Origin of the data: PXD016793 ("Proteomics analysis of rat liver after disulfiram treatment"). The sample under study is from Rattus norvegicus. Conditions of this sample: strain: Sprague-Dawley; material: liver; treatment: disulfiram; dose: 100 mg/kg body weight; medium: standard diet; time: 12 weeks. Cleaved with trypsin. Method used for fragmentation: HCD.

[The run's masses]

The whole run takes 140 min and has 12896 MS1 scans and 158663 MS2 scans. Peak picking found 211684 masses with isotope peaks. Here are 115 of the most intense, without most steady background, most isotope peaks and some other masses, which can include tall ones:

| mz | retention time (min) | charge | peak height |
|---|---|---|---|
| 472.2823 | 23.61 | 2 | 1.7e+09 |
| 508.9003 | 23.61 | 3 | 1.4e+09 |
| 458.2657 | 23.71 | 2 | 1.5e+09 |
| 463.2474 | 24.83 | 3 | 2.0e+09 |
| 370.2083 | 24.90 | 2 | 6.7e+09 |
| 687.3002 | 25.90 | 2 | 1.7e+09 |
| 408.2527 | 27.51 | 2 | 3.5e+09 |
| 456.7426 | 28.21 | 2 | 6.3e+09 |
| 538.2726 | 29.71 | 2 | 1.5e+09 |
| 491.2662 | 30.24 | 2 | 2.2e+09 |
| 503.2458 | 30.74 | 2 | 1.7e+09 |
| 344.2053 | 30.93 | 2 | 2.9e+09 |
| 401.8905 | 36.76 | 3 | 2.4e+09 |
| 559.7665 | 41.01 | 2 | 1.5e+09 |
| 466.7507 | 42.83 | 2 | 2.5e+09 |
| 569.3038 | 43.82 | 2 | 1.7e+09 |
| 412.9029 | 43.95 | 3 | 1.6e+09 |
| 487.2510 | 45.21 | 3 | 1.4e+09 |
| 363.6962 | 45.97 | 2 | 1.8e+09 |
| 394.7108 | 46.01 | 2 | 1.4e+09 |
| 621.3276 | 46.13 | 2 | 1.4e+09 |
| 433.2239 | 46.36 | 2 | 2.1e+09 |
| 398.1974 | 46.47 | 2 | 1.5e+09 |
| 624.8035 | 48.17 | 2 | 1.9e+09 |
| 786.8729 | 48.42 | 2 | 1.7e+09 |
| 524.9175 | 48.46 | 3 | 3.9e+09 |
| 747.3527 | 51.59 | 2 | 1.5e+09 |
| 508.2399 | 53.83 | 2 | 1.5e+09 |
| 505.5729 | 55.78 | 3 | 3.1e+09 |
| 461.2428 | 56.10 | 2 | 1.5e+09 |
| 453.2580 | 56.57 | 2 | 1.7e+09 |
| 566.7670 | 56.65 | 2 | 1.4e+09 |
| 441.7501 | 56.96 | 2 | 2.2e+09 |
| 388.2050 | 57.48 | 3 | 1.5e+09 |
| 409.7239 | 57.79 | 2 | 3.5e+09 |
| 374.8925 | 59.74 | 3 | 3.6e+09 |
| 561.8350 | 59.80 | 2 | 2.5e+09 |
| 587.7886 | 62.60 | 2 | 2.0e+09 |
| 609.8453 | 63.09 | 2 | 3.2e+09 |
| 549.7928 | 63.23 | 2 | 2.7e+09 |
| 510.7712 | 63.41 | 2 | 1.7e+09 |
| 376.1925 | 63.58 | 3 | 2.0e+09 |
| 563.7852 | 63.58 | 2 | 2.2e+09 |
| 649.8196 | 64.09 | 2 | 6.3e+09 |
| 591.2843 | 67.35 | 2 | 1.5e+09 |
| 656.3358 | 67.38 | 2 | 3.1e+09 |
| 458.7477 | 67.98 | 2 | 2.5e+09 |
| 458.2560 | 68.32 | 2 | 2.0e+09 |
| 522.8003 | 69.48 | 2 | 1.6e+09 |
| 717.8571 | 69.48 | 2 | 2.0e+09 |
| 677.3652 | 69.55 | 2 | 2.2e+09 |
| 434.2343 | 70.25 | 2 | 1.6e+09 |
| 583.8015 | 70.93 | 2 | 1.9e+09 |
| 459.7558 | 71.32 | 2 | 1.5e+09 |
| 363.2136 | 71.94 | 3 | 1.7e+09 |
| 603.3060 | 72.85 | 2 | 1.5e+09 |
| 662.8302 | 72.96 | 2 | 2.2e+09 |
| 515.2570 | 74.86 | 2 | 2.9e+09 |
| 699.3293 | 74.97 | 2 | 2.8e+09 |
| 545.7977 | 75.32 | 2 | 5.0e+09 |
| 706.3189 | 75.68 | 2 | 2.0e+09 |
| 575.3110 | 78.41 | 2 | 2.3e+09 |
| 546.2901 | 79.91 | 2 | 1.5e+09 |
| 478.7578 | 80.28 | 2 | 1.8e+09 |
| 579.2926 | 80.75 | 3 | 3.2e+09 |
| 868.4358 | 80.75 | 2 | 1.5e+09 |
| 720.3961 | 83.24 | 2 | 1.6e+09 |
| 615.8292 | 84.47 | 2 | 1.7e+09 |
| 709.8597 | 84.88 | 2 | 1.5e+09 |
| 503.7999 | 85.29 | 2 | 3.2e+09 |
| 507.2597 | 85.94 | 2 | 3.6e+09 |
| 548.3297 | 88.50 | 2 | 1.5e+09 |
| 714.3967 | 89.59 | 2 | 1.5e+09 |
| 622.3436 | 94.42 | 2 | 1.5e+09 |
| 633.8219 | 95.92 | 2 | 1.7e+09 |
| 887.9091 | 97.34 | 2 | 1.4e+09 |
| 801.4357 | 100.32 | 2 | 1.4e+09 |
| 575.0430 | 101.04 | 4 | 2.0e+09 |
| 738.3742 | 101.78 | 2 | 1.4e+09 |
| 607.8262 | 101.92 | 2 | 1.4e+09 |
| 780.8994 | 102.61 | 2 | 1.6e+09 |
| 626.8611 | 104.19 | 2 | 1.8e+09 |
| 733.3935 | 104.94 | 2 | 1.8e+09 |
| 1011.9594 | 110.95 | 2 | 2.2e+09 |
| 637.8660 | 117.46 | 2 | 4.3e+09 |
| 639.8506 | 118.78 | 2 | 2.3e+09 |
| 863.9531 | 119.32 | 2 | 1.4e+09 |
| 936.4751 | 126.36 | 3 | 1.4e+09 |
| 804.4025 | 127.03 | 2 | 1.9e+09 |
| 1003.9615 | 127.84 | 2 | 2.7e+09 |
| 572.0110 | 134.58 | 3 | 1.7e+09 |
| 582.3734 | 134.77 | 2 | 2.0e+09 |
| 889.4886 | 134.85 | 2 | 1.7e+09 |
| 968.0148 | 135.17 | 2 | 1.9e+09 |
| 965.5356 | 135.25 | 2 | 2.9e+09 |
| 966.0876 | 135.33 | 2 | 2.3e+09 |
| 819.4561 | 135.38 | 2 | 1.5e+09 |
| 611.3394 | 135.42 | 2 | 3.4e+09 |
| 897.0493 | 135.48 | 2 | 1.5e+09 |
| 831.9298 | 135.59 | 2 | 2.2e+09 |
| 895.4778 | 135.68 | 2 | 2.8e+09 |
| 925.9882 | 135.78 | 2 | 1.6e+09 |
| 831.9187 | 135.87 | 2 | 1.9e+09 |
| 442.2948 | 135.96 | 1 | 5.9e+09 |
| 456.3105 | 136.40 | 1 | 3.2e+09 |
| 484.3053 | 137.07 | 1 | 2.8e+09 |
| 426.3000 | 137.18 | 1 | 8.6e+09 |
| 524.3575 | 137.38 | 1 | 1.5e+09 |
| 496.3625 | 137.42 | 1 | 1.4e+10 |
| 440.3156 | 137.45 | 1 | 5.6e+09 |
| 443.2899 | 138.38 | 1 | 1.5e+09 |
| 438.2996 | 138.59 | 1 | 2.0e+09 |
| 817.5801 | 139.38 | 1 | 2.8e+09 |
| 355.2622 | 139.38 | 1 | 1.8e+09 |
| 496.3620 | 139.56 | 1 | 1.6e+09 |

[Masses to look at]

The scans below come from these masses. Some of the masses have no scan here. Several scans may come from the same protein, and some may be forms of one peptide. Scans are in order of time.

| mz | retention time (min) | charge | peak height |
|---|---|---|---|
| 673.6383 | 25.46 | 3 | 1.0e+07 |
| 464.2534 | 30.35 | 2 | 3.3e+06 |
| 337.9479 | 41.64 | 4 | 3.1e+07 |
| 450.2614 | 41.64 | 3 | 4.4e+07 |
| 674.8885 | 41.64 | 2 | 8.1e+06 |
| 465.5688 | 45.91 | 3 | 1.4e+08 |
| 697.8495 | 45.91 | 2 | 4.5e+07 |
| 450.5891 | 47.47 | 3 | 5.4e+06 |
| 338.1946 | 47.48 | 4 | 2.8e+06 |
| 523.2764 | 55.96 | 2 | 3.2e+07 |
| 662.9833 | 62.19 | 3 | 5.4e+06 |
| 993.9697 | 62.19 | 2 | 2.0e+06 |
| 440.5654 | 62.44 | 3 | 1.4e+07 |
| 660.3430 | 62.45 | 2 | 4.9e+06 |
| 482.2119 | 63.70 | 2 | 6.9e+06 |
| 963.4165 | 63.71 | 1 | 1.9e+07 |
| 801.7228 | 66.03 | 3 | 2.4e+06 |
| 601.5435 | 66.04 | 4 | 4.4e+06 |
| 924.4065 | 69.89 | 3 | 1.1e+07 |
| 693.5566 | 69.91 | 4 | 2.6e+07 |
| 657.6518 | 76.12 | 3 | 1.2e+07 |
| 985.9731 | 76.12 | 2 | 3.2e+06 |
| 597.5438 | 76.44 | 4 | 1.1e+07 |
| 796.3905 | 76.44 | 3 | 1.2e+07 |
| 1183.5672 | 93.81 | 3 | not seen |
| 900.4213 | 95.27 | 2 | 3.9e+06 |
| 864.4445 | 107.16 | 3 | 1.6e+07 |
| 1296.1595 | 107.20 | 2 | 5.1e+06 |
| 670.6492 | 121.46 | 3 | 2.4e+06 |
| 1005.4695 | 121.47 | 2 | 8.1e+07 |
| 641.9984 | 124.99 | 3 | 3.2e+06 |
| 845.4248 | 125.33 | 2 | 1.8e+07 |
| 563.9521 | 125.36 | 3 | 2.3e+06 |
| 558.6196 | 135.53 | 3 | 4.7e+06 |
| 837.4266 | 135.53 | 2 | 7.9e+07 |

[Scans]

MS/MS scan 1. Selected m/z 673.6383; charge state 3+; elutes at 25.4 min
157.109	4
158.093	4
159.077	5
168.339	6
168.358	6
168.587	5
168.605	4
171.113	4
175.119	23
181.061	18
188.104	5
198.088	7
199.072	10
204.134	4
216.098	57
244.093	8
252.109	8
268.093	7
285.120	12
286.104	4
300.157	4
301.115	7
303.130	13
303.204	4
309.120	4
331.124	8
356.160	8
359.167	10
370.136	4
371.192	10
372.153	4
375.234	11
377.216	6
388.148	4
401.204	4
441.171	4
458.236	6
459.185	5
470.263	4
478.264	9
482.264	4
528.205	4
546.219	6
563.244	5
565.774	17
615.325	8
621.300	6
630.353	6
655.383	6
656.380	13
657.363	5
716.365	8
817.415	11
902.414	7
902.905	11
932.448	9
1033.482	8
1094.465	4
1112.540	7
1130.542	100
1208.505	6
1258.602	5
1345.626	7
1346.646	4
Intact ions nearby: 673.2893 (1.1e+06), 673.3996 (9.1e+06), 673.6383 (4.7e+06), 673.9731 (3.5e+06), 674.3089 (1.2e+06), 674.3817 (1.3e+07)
Ion assignments: y1 +R 175.12 | y3 +TT 377.22 | y4 +T 478.26 | y5 +H 615.33 | y6 +T 716.37 | y7 +T 817.42 | y8 +D 932.45 | y9 +T 1033.48 | y10 +P 1130.54 | y10²⁺ 565.77 | y11 +Q 1258.60 | y12 +S 1345.63 | y17²⁺ 902.41 | b2 +SQ 216.10 | b3 +S 303.13 | b6 +AGD 546.22 | y1-H2O 157.11 | y1-NH3 158.09 | y10-H2O 1112.54 | y11-NH3²⁺ 621.30 | b2-H2O 198.09 | b2-NH3 199.07 | b3-H2O 285.12 | b3-NH3 286.10 | b4-H2O 356.16 | b6-H2O 528.21 | a2 188.10 | SA internal 159.08 | DQ internal 244.09 | GDQ internal 301.12 | DQS internal 331.12 | AGDQ internal 372.15 | GDQS internal 388.15 | DQSQ internal 459.19
Leading candidate: SQSAGDQSQPTDTTHTTTR, 99%
From: DnaJ (Hsp40) homolog, subfamily B, member 12 (Dnajb12, Q5FVC4)

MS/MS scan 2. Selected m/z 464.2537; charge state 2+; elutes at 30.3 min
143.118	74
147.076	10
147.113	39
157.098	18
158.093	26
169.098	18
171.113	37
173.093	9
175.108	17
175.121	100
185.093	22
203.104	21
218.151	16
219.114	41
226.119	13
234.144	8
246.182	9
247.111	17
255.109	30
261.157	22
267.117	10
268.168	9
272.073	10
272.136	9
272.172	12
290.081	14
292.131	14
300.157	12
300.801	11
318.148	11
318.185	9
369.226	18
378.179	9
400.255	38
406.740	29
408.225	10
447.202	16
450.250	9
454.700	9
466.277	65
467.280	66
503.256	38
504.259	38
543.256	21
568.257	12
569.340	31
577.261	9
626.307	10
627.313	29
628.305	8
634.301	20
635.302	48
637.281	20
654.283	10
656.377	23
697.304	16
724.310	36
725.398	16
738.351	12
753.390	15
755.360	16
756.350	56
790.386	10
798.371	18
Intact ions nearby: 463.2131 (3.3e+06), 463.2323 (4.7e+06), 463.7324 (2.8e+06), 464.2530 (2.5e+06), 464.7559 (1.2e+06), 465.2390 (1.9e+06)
Ion assignments: y1 +R 175.12 | y5 569.34 | y6 +S 656.38 | y7²⁺ +R 406.74 | b2 +DR 272.14 | b5 +SPS 543.26 | b7 +PL 753.39 | y1-NH3 158.09 | b2-NH3 255.11 | a7 725.40
Leading candidate: DRSPSPLR, 99%
From: Calcium-regulated heat stable protein 1 (Carhsp1, Q9WU49)

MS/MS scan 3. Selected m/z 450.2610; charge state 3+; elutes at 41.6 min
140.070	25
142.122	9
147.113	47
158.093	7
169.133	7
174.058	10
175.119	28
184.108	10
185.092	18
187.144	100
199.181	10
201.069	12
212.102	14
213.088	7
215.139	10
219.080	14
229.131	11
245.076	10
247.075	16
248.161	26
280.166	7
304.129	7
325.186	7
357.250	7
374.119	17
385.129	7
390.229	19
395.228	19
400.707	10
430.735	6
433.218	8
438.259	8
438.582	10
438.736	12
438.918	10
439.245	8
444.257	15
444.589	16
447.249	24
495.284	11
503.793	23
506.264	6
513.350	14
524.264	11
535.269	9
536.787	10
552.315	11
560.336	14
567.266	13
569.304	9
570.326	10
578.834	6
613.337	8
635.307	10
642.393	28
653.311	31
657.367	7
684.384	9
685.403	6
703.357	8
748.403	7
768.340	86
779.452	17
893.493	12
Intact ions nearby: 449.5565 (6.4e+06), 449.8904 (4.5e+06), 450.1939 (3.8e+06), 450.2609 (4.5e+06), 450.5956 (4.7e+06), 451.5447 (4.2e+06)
Ion assignments: y1 +K 147.11 | y3 +PI 357.25 | y4 +R 513.35 | y5 +E 642.39 | y6 +H 779.45 | y6²⁺ 390.23 | y7 +N 893.49 | y7²⁺ 447.25 | y8²⁺ +L 503.79 | y9²⁺ +L 560.34 | b5 570.33 | y7-NH3²⁺ 438.74 | y8-NH3²⁺ 495.28 | b2-H2O 212.10 | b2-NH3 213.09 | b3-H2O 325.19 | b5-H2O 552.32 | p-H2O³⁺ 444.26 | p-NH3³⁺ 444.59
Leading candidate: QTLLNHERPIK, 99%
From: Fibrinogen beta chain (Fgb, P14480)

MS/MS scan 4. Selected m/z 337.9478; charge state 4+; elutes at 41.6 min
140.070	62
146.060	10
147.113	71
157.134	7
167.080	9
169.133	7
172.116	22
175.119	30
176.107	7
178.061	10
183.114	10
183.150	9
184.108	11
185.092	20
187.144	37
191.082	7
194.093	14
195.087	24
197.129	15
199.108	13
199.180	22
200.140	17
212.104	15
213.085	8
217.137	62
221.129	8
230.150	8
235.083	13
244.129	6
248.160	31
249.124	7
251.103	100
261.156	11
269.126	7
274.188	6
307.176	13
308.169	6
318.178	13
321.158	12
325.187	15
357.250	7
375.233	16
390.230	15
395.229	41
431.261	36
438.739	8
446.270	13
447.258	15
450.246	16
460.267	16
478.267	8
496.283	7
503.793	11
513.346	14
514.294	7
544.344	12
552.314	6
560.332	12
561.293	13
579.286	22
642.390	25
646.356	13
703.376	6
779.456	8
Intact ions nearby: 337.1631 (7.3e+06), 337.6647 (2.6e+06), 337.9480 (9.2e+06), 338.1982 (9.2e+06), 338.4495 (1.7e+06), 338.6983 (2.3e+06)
Same neutral mass as scan 3, at another charge and at about the same time. Shared peaks include that scan's y3, y4, y5, y6, y6²⁺, y7²⁺, y8²⁺ and y9²⁺.
Ion assignments: y1 +K 147.11 | y3 +PI 357.25 | y4 +R 513.35 | y5 +E 642.39 | y6 +H 779.46 | y6²⁺ 390.23 | y7²⁺ +N 447.26 | y8²⁺ +L 503.79 | y9²⁺ +L 560.33 | y7-NH3²⁺ 438.74 | b2-H2O 212.10 | b2-NH3 213.09 | b3-H2O 325.19 | b5-H2O 552.31
Leading candidate: QTLLNHERPIK, 99%
From: Fibrinogen beta chain (Fgb, P14480)

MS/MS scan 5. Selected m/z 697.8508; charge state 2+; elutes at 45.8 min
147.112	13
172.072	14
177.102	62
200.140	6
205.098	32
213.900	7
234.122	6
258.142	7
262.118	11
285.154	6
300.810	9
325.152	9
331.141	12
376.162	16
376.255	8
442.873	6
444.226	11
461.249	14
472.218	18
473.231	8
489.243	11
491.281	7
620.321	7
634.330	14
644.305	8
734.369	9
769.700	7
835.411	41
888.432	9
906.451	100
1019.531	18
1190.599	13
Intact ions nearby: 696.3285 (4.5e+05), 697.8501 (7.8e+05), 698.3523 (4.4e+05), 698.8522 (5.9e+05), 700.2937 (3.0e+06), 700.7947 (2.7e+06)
Ion assignments: y1 +K 147.11 | y3 +TK 376.26 | y4 +D 491.28 | y5 +E 620.32 | y6 +N 734.37 | y7 +T 835.41 | y8 +A 906.45 | y9 +I 1019.53 | y11 +GN 1190.60 | b2 +GF 205.10 | b3 +G 262.12 | b4 +N 376.16 | b5 +I 489.24 | y8-H2O 888.43 | b5-NH3 472.22 | b7-NH3 644.31 | a2 177.10 | a3 234.12 | a5 461.25 | GN internal 172.07 | GNI internal 285.15
Leading candidate: GFGNIATNEDTKK, 99%
From: Fibrinogen beta chain (Fgb, P14480)

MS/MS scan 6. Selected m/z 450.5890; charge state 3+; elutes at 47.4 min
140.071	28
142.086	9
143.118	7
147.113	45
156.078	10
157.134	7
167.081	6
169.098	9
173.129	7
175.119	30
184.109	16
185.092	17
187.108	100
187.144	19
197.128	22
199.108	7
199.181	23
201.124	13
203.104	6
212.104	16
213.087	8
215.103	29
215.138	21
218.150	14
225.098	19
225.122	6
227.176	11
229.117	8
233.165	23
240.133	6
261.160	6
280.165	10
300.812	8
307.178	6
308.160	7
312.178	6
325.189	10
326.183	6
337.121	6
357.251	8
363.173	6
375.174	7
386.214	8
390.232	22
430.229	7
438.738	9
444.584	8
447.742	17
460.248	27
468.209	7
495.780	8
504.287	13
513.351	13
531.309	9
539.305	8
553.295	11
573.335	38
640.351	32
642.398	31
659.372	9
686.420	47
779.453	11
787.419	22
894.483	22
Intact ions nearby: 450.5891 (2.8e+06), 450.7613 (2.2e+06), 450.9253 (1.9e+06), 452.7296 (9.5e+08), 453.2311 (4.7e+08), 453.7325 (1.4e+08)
Compared with scan 4, the neutral mass is about 0.98 Da heavier. Recurring here: scan 4's y1, y3, y4, y5, y6 and y6²⁺. Shifted by that mass, divided by the ion's charge: scan 4's y7²⁺ to 447.74, y8²⁺ to 504.29.
Ion assignments: y1 +K 147.11 | y3 +PI 357.25 | y4 +R 513.35 | y5 +E 642.40 | y6 +H 779.45 | y6²⁺ 390.23 | y7 +N(+0.98) 894.48 | y7²⁺ 447.74 | y8²⁺ +L 504.29 | y7-H2O²⁺ 438.74 | y8-NH3²⁺ 495.78 | b2-H2O 212.10 | b2-NH3 213.09 | b3-H2O 325.19 | b5-H2O 553.30 | p-H2O³⁺ 444.58
Leading candidate: QTLLN(+0.98)HERPIK, 99%
From: Fibrinogen beta chain (Fgb, P14480)

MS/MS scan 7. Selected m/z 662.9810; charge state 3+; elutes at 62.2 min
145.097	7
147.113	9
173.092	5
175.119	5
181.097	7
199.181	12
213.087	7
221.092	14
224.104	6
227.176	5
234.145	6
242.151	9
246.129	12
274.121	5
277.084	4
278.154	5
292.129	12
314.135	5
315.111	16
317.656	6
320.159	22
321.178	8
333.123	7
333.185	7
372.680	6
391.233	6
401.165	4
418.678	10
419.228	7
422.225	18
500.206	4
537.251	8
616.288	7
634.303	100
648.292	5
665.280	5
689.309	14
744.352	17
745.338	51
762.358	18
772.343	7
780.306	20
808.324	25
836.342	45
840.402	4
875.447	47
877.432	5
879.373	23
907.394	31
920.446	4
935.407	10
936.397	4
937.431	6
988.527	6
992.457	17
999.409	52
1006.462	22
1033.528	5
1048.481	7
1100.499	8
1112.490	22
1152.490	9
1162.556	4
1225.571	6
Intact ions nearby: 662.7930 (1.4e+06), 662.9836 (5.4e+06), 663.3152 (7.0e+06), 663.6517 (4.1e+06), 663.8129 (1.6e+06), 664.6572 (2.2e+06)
Ion assignments: y1 +K 147.11 | y2 +S 234.15 | y3 +S 321.18 | y4 +T 422.23 | y5 +D 537.25 | y6 +P 634.30 | y6²⁺ 317.66 | y7 +Q 762.36 | y8 +I 875.45 | y9 +L 988.53 | b7 689.31 | b8 +M(+15.99) 836.34 | b8²⁺ 418.68 | b9 +Y 999.41 | b9²⁺ 500.21 | b10 +L 1112.49 | b11 +I 1225.57 | y6-H2O 616.29 | y7-H2O 744.35 | y7-NH3 745.34 | y7-H2O²⁺ 372.68 | b8-CH4SO 772.34 | b9-CH4SO 935.41 | LI-CO internal 199.18 | PD internal 213.09 | LI internal 227.18 | IQ internal 242.15 | EM(+15.99) internal 277.08 | PDT internal 314.14 | PDTS internal 401.17
Leading candidate: KGGETSEM(+15.99)YLIQPDTSSK, 99%
From: Fibrinogen beta chain (Fgb, P14480)

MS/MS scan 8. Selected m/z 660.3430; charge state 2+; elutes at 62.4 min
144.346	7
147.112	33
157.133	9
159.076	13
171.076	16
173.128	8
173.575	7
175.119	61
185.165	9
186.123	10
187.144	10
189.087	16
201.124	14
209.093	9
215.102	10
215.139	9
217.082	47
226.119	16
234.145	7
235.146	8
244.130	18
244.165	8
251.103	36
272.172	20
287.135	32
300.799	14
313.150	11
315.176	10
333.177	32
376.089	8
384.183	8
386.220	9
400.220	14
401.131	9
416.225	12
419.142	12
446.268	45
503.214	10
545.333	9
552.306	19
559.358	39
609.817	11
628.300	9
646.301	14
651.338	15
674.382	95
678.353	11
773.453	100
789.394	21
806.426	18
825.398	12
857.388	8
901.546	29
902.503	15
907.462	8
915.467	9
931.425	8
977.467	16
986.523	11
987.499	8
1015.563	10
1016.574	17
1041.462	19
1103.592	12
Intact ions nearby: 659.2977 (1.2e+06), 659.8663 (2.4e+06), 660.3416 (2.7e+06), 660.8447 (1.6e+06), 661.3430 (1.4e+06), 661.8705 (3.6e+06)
Ion assignments: y1 +R 175.12 | y4 +SIA 446.27 | y5 +L 559.36 | y6 +D 674.38 | y7 +V 773.45 | y8 +K 901.55 | y9 +D 1016.57 | y10²⁺ +S 552.31 | y11²⁺ +D 609.82 | b2 +TD 217.08 | b4 +SD 419.14 | b6 +KV 646.30 | b4-H2O 401.13 | b6-H2O 628.30 | b8-NH3 857.39 | a2 189.09 | p-H2O²⁺ 651.34 | LS-CO internal 173.13 | LS internal 201.12 | VD internal 215.10 | DK internal 244.13
Leading candidate: TDSDKVDLSIAR, 99%
From: Fibrinogen beta chain (Fgb, P14480)

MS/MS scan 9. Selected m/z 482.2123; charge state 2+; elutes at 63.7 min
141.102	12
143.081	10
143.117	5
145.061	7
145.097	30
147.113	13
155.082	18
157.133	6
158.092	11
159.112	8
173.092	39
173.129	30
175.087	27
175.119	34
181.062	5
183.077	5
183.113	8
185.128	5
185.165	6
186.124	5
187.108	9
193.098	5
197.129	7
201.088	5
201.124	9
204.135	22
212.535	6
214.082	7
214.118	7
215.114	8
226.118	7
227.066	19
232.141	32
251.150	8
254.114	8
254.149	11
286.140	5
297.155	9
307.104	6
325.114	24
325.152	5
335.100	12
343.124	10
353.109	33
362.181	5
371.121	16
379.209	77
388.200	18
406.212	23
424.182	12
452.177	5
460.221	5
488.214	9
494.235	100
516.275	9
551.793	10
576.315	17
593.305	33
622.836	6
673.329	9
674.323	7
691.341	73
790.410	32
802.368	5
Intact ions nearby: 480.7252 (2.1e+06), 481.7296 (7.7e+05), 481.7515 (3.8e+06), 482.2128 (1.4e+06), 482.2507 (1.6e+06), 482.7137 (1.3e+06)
Ion assignments: y1 +R 175.12 | y2 +G 232.14 | y3 +F 379.21 | y4 +D 494.24 | y5 +V 593.31 | y5²⁺ 297.16 | b2 +(-17.03)-QD 227.07 | b4 +GS 371.12 | y1-NH3 158.09 | y2-NH3 215.11 | y3-NH3 362.18 | b4-H2O 353.11 | b5-H2O 452.18 | a4 343.12
Leading candidate: (-17.03)-QDGSVDFGR, 99%
From: Fibrinogen beta chain (Fgb, P14480)

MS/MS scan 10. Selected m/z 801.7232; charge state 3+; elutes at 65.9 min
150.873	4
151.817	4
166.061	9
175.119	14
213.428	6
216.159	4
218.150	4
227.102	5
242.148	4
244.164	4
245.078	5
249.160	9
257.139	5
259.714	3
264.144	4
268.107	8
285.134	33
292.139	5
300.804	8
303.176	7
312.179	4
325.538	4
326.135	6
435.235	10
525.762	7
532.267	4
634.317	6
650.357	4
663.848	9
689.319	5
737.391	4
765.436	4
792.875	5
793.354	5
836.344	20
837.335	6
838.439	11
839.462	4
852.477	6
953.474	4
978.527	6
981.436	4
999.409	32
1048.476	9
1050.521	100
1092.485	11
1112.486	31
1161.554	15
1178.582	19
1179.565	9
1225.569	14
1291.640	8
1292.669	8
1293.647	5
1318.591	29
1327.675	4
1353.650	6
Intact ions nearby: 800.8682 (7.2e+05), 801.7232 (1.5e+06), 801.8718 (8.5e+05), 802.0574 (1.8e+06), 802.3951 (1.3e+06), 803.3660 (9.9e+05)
Compared with scan 7, this peptide measures about 416.23 Da heavier. The peaks in common include scan 7's b7, b8, b9, b10 and b11. Shifted by that mass: scan 7's y2 to 650.36 (y5 here), y3 to 737.39 (y6 here), y4 to 838.44 (y7 here), y5 to 953.47 (y8 here), y6 to 1050.52 (y9 here).
Ion assignments: y1 +R 175.12 | y3 +PY 435.24 | y5 +SK 650.36 | y6 +S 737.39 | y7 +T 838.44 | y8 +D 953.47 | y9 +P 1050.52 | y9²⁺ 525.76 | y10 +Q 1178.58 | y11 +I 1291.64 | b7 689.32 | b8 +M(+15.99) 836.34 | b9 +Y 999.41 | b10 +L 1112.49 | b11 +I 1225.57 | b12 +Q 1353.65 | y10-NH3 1161.55 | IQ internal 242.15
Leading candidate: KGGETSEM(+15.99)YLIQPDTSSKPYR, 99%
From: Fibrinogen beta chain (Fgb, P14480)

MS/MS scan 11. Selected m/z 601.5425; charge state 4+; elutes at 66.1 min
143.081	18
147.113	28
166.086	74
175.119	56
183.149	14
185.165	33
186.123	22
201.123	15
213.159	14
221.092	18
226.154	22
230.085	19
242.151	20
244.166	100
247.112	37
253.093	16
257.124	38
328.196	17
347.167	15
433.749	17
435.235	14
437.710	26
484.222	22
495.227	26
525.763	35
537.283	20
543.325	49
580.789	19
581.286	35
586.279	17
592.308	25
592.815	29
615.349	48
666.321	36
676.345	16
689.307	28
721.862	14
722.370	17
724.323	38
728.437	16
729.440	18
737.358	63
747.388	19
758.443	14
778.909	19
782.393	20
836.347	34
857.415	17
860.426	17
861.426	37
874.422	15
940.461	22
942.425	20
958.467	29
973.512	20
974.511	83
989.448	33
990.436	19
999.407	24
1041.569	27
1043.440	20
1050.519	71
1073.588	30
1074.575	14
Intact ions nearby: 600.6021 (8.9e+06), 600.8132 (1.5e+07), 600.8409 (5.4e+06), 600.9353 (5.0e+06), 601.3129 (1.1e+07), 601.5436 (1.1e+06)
Same neutral mass as scan 10, in a different charge state and at about the same time. Shared peaks include that scan's b7, b8, b9, y1, y3, y9 and y9²⁺.
Ion assignments: y1 +R 175.12 | y3 +PY 435.24 | y9 1050.52 | y9²⁺ 525.76 | b2 +KG 186.12 | b7 689.31 | b8 +M(+15.99) 836.35 | b9 +Y 999.41 | y10-H2O²⁺ 580.79
Leading candidate: KGGETSEM(+15.99)YLIQPDTSSKPYR, 90%
From: Fibrinogen beta chain (Fgb, P14480)

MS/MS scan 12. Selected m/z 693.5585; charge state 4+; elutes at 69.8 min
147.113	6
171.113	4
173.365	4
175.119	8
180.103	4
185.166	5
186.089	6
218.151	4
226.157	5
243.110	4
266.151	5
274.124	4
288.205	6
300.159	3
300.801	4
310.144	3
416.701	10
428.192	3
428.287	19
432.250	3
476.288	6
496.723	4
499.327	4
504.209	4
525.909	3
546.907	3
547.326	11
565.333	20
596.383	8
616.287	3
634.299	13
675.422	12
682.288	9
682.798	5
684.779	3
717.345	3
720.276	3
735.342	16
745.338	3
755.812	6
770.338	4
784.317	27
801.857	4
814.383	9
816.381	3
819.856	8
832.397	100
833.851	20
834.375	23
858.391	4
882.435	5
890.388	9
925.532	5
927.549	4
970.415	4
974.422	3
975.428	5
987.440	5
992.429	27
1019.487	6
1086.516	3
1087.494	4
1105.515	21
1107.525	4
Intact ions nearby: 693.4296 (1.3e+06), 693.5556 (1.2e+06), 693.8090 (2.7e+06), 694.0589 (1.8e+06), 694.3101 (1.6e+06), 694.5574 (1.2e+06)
Ion assignments: y1 +R 175.12 | y2 +L 288.21 | y5 +GC(+57.02)E 634.30 | y6 +T 735.34 | y7 +P 832.40 | y7²⁺ 416.70 | y8 +C(+57.02) 992.43 | y8²⁺ 496.72 | y9 +L 1105.52 | b2 +KP 226.16 | b10 1019.49 | b14²⁺ 682.29 | b15²⁺ +M(+15.99) 755.81 | b15³⁺ 504.21 | b16²⁺ +G 784.32 | b17²⁺ +V 833.85 | b18²⁺ +L 890.39 | b19²⁺ +C(+57.02) 970.42 | y5-H2O 616.29 | y6-H2O 717.35 | y7-H2O 814.38 | y8-H2O 974.42 | y9-H2O 1087.49 | AGG internal 186.09 | LC(+57.02) internal 274.12
Leading candidate: KPPDAGGC(+57.02)VHGDGDM(+15.99)GVLC(+57.02)PTGC(+57.02)ELR, 90%
From: Fibrinogen beta chain (Fgb, P14480)

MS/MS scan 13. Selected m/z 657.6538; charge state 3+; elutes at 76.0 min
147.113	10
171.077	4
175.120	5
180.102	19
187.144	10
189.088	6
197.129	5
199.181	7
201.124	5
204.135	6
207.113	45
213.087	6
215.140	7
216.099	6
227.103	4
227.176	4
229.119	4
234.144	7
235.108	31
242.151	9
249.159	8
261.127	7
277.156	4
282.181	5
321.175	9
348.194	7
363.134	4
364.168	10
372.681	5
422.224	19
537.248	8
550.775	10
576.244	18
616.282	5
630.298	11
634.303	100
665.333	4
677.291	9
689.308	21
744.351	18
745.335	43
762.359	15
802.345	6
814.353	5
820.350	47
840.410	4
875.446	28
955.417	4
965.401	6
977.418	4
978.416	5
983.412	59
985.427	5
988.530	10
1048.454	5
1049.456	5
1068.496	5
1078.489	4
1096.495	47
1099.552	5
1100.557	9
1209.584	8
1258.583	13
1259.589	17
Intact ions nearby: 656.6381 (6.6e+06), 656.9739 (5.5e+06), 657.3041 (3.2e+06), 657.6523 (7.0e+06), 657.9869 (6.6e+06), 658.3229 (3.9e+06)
Against scan 7, the neutral mass is about 15.98 Da lighter. Shared peaks include scan 7's y2, y3, y4, y5, y6, y7, y8 and y9. Moved by the same mass: scan 7's b8 to 820.35, b9 to 983.41, b10 to 1096.50, b11 to 1209.58.
Ion assignments: y1 +K 147.11 | y2 +S 234.14 | y3 +S 321.18 | y4 +T 422.22 | y5 +D 537.25 | y6 +P 634.30 | y7 +Q 762.36 | y8 +I 875.45 | y9 +L 988.53 | b7 689.31 | b8 +M 820.35 | b9 +Y 983.41 | b10 +L 1096.50 | b11 +I 1209.58 | y7-H2O 744.35 | y7-NH3 745.34 | y7-H2O²⁺ 372.68 | b8-H2O 802.35 | b9-H2O 965.40 | b10-H2O 1078.49 | a9 955.42 | a10 1068.50 | TS-H2O internal 171.08 | TS internal 189.09 | LI-CO internal 199.18 | PD internal 213.09 | LI internal 227.18 | IQ internal 242.15 | YL-CO internal 249.16 | YL internal 277.16
Leading candidate: KGGETSEMYLIQPDTSSK, 99%
From: Fibrinogen beta chain (Fgb, P14480)

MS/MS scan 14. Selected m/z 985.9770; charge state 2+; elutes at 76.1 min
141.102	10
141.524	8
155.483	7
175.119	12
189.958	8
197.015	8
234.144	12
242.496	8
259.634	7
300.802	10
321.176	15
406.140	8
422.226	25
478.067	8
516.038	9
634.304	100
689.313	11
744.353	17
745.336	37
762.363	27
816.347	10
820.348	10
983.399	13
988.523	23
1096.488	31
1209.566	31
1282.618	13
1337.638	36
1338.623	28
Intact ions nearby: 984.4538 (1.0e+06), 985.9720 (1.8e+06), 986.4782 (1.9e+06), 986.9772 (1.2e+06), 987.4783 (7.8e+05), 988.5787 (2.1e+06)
Same neutral mass as scan 13, at another charge and at about the same time. The peaks in common include that scan's b10, b11, y2, y3, y4, y6, y7 and y9.
Ion assignments: y2 +SK 234.14 | y3 +S 321.18 | y4 +T 422.23 | y6 +PD 634.30 | y7 +Q 762.36 | y9 +LI 988.52 | y11 +MY 1282.62 | b7 689.31 | b8 +M 820.35 | b9 +Y 983.40 | b10 +L 1096.49 | b11 +I 1209.57 | b12 +Q 1337.64 | y7-H2O 744.35 | y7-NH3 745.34
Leading candidate: KGGETSEMYLIQPDTSSK, 99%
From: Fibrinogen beta chain (Fgb, P14480)

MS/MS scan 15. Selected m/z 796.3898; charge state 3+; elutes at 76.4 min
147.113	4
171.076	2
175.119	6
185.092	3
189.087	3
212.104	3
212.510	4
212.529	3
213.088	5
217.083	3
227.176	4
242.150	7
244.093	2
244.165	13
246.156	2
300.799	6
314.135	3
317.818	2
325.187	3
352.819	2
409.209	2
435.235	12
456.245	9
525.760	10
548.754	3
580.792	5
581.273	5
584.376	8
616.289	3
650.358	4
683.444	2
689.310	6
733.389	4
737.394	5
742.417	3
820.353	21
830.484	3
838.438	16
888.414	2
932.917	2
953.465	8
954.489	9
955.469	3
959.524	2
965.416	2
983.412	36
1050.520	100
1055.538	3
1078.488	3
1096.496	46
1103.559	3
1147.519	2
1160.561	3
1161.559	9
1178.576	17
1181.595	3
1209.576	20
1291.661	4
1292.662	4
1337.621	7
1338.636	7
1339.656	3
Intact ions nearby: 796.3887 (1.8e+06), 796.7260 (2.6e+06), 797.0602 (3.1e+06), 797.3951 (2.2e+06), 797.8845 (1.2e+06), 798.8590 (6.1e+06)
Relative to scan 11, this peptide measures about 15.99 Da lighter. Shared peaks include scan 11's b7, y1, y3, y9 and y9²⁺. Moved by the same mass: scan 11's b8 to 820.35, b9 to 983.41.
Ion assignments: y1 +R 175.12 | y3 +PY 435.24 | y5 +SK 650.36 | y6 +S 737.39 | y7 +T 838.44 | y8 +D 953.47 | y9 +P 1050.52 | y9²⁺ 525.76 | y10 +Q 1178.58 | y11 +I 1291.66 | b7 689.31 | b8 +M 820.35 | b9 +Y 983.41 | b10 +L 1096.50 | b10²⁺ 548.75 | b11 +I 1209.58 | b12 +Q 1337.62 | y10-H2O 1160.56 | y10-NH3 1161.56 | y10-H2O²⁺ 580.79 | y10-NH3²⁺ 581.27 | b10-H2O 1078.49 | TS-H2O internal 171.08 | PD-CO internal 185.09 | TS internal 189.09 | PD internal 213.09 | SE internal 217.08 | LI internal 227.18 | IQ internal 242.15 | GGE internal 244.09 | PDT internal 314.14 | PDTSSK internal 616.29 | y11 isotope 1292.66 | b12 isotope 1338.64
Leading candidate: KGGETSEMYLIQPDTSSKPYR, 99%
From: Fibrinogen beta chain (Fgb, P14480)

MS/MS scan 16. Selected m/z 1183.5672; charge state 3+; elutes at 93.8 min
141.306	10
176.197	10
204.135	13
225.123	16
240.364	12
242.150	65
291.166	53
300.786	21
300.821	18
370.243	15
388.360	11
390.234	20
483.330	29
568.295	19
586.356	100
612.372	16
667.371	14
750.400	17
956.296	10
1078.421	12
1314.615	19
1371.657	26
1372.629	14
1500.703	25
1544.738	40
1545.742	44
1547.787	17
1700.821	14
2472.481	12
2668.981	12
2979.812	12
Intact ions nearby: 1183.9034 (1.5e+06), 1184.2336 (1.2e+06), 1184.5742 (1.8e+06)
Ion assignments: y2 +GK 204.14 | y3 +S 291.17 | y4 +V 390.23 | y6 +PV 586.36 | b2 +IQ 242.15 | b3 +K 370.24 | b4 +L 483.33 | b5 +E 612.37 | b2-NH3 225.12
Leading candidate: IQKLESDISAQTEYC(+57.02)HTPC(+57.02)TVNC(+57.02)NIPVVSGK, 90%
From: Fibrinogen beta chain (Fgb, P14480)

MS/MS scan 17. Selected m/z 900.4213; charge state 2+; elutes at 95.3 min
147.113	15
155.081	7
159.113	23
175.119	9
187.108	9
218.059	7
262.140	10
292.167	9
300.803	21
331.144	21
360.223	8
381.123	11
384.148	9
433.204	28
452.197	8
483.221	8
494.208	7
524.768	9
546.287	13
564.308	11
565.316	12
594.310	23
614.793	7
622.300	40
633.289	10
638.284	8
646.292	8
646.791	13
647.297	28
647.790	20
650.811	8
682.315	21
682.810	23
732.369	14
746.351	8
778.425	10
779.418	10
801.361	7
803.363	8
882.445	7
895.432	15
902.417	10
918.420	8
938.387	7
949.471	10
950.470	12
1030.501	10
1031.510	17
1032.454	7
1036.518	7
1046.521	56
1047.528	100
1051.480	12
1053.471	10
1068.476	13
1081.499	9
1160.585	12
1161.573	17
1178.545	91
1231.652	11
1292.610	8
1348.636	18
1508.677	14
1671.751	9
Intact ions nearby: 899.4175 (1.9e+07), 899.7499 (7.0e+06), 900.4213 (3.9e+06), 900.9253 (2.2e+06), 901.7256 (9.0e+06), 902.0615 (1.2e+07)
Ion assignments: y1 +K 147.11 | y2 +D 262.14 | y4 +GN 433.20 | y5 +L 546.29 | y6 +W 732.37 | y7 +Y 895.43 | y9 +GE 1081.50 | y10 +P 1178.55 | y12 +GL 1348.64 | y13 +C(+57.02) 1508.68 | y14 +Y 1671.75 | b2 +KY 292.17 | b3 +C(+57.02) 452.20 | b5 +GL 622.30 | b9 1068.48 | a5 594.31 | C(+57.02)GL internal 331.14 | YC(+57.02)G internal 381.12 | YC(+57.02)GL internal 494.21 | PGEYWL internal 746.35
Leading candidate: KYC(+57.02)GLPGEYWLGNDK, 99%
From: Fibrinogen beta chain (Fgb, P14480)

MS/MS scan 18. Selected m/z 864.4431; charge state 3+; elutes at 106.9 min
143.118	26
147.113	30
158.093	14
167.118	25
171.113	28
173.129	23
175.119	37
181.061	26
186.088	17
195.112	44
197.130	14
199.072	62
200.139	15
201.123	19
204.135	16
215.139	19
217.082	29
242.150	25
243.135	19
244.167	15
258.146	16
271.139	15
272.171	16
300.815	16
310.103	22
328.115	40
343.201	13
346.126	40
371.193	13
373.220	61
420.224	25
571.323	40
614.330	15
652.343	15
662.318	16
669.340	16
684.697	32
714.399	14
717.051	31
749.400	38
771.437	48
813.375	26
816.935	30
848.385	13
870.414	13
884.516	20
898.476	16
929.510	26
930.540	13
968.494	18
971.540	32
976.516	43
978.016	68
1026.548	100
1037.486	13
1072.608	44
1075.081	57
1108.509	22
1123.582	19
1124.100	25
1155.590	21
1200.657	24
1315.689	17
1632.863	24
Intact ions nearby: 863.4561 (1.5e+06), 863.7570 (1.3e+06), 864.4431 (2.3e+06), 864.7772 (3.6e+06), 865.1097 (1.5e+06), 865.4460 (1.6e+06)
Ion assignments: y1 +R 175.12 | y2 +P 272.17 | y3 +T 373.22 | y7 771.44 | y8 +I 884.52 | y9 +S 971.54 | y10 +T 1072.61 | y11 +Q 1200.66 | y15 1632.86 | y15²⁺ 816.94 | y17²⁺ +PQ 929.51 | y18²⁺ +P 978.02 | y19²⁺ +P 1026.55 | y20²⁺ +P 1075.08 | y21²⁺ +P 1123.58 | y21³⁺ 749.40 | b2 +(+42.01)-SS 217.08 | b3 +E 346.13 | y1-NH3 158.09 | b2-H2O 199.07 | b3-H2O 328.12 | b8-H2O 813.38 | IG-CO internal 143.12 | PP-CO internal 167.12 | IG internal 171.11 | SI-CO internal 173.13 | PP internal 195.11 | SI internal 201.12 | SIG internal 258.15 | PPPQ internal 420.22 | PPPPPQ internal 614.33
Leading candidate: (+42.01)-SSEPPPPPQPPTHQTSIGLLDTPR, 99%
From: Calcium-regulated heat stable protein 1 (Carhsp1, Q9WU49)

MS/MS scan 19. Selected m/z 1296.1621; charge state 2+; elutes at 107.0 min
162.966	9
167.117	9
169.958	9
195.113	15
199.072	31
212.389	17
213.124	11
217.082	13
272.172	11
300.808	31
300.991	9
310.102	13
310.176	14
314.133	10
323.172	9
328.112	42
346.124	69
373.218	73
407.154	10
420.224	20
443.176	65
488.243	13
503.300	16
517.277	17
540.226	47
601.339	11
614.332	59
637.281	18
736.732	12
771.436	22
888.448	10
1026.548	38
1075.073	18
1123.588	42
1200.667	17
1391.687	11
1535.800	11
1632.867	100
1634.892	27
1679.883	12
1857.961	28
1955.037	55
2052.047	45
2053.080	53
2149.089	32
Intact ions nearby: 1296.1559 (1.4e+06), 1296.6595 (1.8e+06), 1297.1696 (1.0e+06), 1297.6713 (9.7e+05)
Same neutral mass as scan 18, at another charge and at about the same time. The peaks in common include that scan's y2, y3, y7, y11, y15, y19²⁺, y20²⁺ and y21²⁺.
Ion assignments: y2 +PR 272.17 | y3 +T 373.22 | y4 +D 488.24 | y5 +L 601.34 | y7 +GL 771.44 | y11 1200.67 | y14 +PTH 1535.80 | y15 +P 1632.87 | y17 +PQ 1857.96 | y18 +P 1955.04 | y19 +P 2052.05 | y19²⁺ 1026.55 | y20²⁺ +P 1075.07 | y21²⁺ +P 1123.59 | b2 +(+42.01)-SS 217.08 | b3 +E 346.12 | b4 +P 443.18 | b5 +P 540.23 | b6 +P 637.28 | b2-H2O 199.07 | b3-H2O 328.11 | PP-CO internal 167.12 | PP internal 195.11 | SEP internal 314.13 | PPQ internal 323.17 | PPPQ internal 420.22 | PPPPQ internal 517.28 | PPPPPQ internal 614.33
Leading candidate: (+42.01)-SSEPPPPPQPPTHQTSIGLLDTPR, 99%
From: Calcium-regulated heat stable protein 1 (Carhsp1, Q9WU49)

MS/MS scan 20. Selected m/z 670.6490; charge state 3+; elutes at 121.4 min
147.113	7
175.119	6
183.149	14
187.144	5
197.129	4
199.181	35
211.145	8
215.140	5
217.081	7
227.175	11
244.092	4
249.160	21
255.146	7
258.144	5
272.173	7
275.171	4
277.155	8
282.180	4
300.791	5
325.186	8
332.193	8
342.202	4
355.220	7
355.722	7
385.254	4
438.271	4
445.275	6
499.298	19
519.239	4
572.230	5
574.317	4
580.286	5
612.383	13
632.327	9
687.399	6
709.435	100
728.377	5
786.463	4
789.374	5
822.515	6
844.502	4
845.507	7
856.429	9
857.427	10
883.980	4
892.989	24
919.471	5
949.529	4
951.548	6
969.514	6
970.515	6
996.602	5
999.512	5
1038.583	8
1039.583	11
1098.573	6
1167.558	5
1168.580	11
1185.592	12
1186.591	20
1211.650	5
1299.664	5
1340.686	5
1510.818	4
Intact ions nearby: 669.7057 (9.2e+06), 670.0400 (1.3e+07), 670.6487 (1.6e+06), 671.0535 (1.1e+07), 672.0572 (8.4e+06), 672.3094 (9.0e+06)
Ion assignments: y1 +K 147.11 | y2 +Q 275.17 | y4 +ED 519.24 | y5 +L 632.33 | y8 +SSI 919.47 | b5 572.23 | y2-NH3 258.14 | y6-NH3 728.38
Leading candidate: DNENVINEYSSILEDQK, 90%
From: Fibrinogen beta chain (Fgb, P14480)
Looks chimeric with: LYLSHNQLSEIPLNLPR, charge 3, m/z 669.71; its peaks: y1 175.12 | y2 272.17 | b2 277.16 | y3 385.25 | y4 499.30 | y5 612.38 | y6 709.44 | y7 822.52 | b7 856.43 | b8 969.51 | b10 1185.59

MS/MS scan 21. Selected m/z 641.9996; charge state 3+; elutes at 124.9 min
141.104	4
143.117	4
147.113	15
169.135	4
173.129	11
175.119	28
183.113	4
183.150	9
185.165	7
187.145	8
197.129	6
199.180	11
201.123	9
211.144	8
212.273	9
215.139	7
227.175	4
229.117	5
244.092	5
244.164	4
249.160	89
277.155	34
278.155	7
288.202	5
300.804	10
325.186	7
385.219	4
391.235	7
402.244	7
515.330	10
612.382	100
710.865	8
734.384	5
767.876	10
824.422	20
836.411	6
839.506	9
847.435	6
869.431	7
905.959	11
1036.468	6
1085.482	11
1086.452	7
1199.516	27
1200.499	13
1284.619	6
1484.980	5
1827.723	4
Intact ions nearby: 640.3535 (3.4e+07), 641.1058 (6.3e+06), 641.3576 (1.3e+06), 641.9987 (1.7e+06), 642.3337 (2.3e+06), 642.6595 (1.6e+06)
Ion assignments: y1 +R 175.12 | y2 +L 288.20 | y3 +N 402.24 | y4 +L 515.33 | y5 +P 612.38 | y7 +NI 839.51 | y13²⁺ 767.88 | y14²⁺ +I 824.42 | y15²⁺ +Y 905.96 | b2 +LY 277.16 | b9 1085.48 | b10 +N 1199.52 | y3-NH3 385.22 | a2 249.16 | TV-CO internal 173.13 | TV-H2O internal 183.11 | IP-CO internal 183.15 | TV internal 201.12 | IP internal 211.14 | NIP internal 325.19
Leading candidate: LYIDETVNDNIPLNLR plus a sodium ion in place of a proton (+21.982 Da), site not determined, 90%
From: Fibrinogen beta chain (Fgb, P14480)

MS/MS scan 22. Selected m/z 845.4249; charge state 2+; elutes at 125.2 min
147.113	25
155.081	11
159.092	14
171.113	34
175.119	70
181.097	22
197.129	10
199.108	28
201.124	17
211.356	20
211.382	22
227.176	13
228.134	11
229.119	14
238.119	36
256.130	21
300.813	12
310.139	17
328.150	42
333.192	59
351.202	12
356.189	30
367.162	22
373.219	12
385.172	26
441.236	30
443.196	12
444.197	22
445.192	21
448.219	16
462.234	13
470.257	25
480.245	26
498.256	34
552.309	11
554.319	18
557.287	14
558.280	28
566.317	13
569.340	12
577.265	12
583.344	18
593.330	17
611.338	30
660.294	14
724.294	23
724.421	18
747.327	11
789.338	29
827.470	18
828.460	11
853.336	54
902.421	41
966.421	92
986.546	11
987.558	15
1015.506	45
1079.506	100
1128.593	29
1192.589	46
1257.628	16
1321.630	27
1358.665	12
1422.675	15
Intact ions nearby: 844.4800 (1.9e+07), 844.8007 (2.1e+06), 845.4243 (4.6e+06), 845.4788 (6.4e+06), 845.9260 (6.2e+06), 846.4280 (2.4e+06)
Ion assignments: y1 +K 147.11 | y2 +W 333.19 | y3 +D 448.22 | y4 +E 577.27 | y5 +M(+15.99) 724.29 | y6 +E 853.34 | y7 +I 966.42 | y8 +L 1079.51 | y9 +L 1192.59 | y10 +E 1321.63 | y11 +T 1422.68 | b2 +IG 171.11 | b5 +PTE 498.26 | b6 +L 611.34 | b7 +L 724.42 | y5-CH4SO 660.29 | y6-CH4SO 789.34 | y7-CH4SO 902.42 | y8-CH4SO 1015.51 | y9-CH4SO 1128.59 | y10-CH4SO 1257.63 | b4-H2O 351.20 | b5-H2O 480.25 | b6-H2O 593.33 | a5 470.26 | a6 583.34 | GP internal 155.08 | PT-H2O internal 181.10 | PT internal 199.11 | LL internal 227.18 | GPT-H2O internal 238.12 | GPT internal 256.13 | PTE-H2O internal 310.14 | PTE internal 328.15 | GPTE internal 385.17 | PTEL internal 441.24 | PTELL internal 554.32 | W immonium 159.09
Leading candidate: IGPTELLIEM(+15.99)EDWK, 99%
From: Fibrinogen beta chain (Fgb, P14480)

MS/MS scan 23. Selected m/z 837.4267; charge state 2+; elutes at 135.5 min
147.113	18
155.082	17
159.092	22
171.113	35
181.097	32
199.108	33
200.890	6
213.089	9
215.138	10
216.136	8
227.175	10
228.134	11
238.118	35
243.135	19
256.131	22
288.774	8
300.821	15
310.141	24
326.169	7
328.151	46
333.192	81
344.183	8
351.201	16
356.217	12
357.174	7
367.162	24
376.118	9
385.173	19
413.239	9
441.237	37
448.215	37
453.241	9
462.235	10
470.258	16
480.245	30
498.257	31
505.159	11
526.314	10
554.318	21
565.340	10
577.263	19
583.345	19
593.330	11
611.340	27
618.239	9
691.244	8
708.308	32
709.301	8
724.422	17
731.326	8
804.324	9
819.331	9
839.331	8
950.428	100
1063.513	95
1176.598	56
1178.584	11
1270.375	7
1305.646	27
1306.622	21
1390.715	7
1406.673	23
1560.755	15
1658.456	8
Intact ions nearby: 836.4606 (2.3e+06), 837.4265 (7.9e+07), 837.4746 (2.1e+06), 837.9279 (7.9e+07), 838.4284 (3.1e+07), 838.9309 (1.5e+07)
Compared with scan 22, this peptide measures about 16.00 Da lighter. Shared peaks include scan 22's b2, b5, b6, b7, y1, y2, y3 and y4. Shifted by that mass: that scan's y5 to 708.31, y7 to 950.43, y8 to 1063.51, y9 to 1176.60, y10 to 1305.65.
Ion assignments: y1 +K 147.11 | y2 +W 333.19 | y3 +D 448.22 | y4 +E 577.26 | y5 +M 708.31 | y7 +IE 950.43 | y8 +L 1063.51 | y9 +L 1176.60 | y10 +E 1305.65 | y11 +T 1406.67 | y13 +GP 1560.76 | b2 +IG 171.11 | b5 +PTE 498.26 | b6 +L 611.34 | b7 +L 724.42 | y6-H2O 819.33 | b4-H2O 351.20 | b5-H2O 480.25 | b6-H2O 593.33 | a5 470.26 | a6 583.35 | GP internal 155.08 | PT-H2O internal 181.10 | PT internal 199.11 | EL-CO internal 215.14 | LL internal 227.18 | GPT-H2O internal 238.12 | EL internal 243.14 | GPT internal 256.13 | PTE-H2O internal 310.14 | TEL-H2O internal 326.17 | PTE internal 328.15 | TEL internal 344.18 | ELL internal 356.22 | MED internal 376.12 | GPTE internal 385.17 | PTEL internal 441.24 | EMED internal 505.16 | PTELL internal 554.32 | W immonium 159.09
Leading candidate: IGPTELLIEMEDWK, 99%
From: Fibrinogen beta chain (Fgb, P14480)

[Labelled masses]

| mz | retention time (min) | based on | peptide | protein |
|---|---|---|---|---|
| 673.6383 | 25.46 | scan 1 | SQSAGDQSQPTDTTHTTTR | Dnajb12 |
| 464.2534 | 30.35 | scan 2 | DRSPSPLR | Carhsp1 |
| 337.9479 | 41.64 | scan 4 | QTLLNHERPIK | Fgb |
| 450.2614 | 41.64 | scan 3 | QTLLNHERPIK | Fgb |
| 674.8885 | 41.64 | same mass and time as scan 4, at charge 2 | QTLLNHERPIK | Fgb |
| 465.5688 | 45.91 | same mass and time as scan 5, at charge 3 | GFGNIATNEDTKK | Fgb |
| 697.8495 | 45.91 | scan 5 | GFGNIATNEDTKK | Fgb |
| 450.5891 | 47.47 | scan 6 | QTLLN(+0.98)HERPIK | Fgb |
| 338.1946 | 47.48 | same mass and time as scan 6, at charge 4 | QTLLN(+0.98)HERPIK | Fgb |
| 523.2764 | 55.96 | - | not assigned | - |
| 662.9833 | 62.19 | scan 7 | KGGETSEM(+15.99)YLIQPDTSSK | Fgb |
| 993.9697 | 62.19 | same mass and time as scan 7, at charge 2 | KGGETSEM(+15.99)YLIQPDTSSK | Fgb |
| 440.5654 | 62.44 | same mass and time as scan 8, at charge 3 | TDSDKVDLSIAR | Fgb |
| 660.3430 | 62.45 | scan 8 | TDSDKVDLSIAR | Fgb |
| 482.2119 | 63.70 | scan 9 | (-17.03)-QDGSVDFGR | Fgb |
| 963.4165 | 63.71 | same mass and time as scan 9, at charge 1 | (-17.03)-QDGSVDFGR | Fgb |
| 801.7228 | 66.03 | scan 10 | KGGETSEM(+15.99)YLIQPDTSSKPYR | Fgb |
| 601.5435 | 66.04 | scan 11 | KGGETSEM(+15.99)YLIQPDTSSKPYR | Fgb |
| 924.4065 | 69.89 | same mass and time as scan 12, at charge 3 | KPPDAGGC(+57.02)VHGDGDM(+15.99)GVLC(+57.02)PTGC(+57.02)ELR | Fgb |
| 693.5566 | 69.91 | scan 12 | KPPDAGGC(+57.02)VHGDGDM(+15.99)GVLC(+57.02)PTGC(+57.02)ELR | Fgb |
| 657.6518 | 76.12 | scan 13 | KGGETSEMYLIQPDTSSK | Fgb |
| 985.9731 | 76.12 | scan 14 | KGGETSEMYLIQPDTSSK | Fgb |
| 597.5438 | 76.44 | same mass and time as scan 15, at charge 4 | KGGETSEMYLIQPDTSSKPYR | Fgb |
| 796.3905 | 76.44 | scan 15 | KGGETSEMYLIQPDTSSKPYR | Fgb |
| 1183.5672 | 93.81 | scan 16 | IQKLESDISAQTEYC(+57.02)HTPC(+57.02)TVNC(+57.02)NIPVVSGK | Fgb |
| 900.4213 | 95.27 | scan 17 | KYC(+57.02)GLPGEYWLGNDK | Fgb |
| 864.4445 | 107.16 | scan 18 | (+42.01)-SSEPPPPPQPPTHQTSIGLLDTPR | Carhsp1 |
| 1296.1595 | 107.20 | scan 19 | (+42.01)-SSEPPPPPQPPTHQTSIGLLDTPR | Carhsp1 |
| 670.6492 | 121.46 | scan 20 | DNENVINEYSSILEDQK | Fgb |
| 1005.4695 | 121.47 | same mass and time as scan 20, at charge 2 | DNENVINEYSSILEDQK | Fgb |
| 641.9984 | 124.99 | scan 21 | LYIDETVNDNIPLNLR, carrying a sodium ion in place of a proton (+21.982 Da) at an undetermined site | Fgb |
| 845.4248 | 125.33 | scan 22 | IGPTELLIEM(+15.99)EDWK | Fgb |
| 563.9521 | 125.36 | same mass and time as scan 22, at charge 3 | IGPTELLIEM(+15.99)EDWK | Fgb |
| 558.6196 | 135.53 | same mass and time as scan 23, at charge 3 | IGPTELLIEMEDWK | Fgb |
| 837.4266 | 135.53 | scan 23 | IGPTELLIEMEDWK | Fgb |

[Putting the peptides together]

- Scans 2, 18 and 19: 2 peptides of Calcium-regulated heat stable protein 1 (Carhsp1, Q9WU49). These scans cover residues 2-25 and 28-35 of its 147 residues.
- Scans 3, 4, 5, 6, 7, 8, 9, 10, 11, 12, 13, 14, 15, 16, 17, 20, 21, 22 and 23: 12 peptides of Fibrinogen beta chain (Fgb, P14480). These scans cover residues 21-32, 76-112, 152-184, 197-227, 235-255, 274-282, 290-316 and 323-336 of its 479 residues.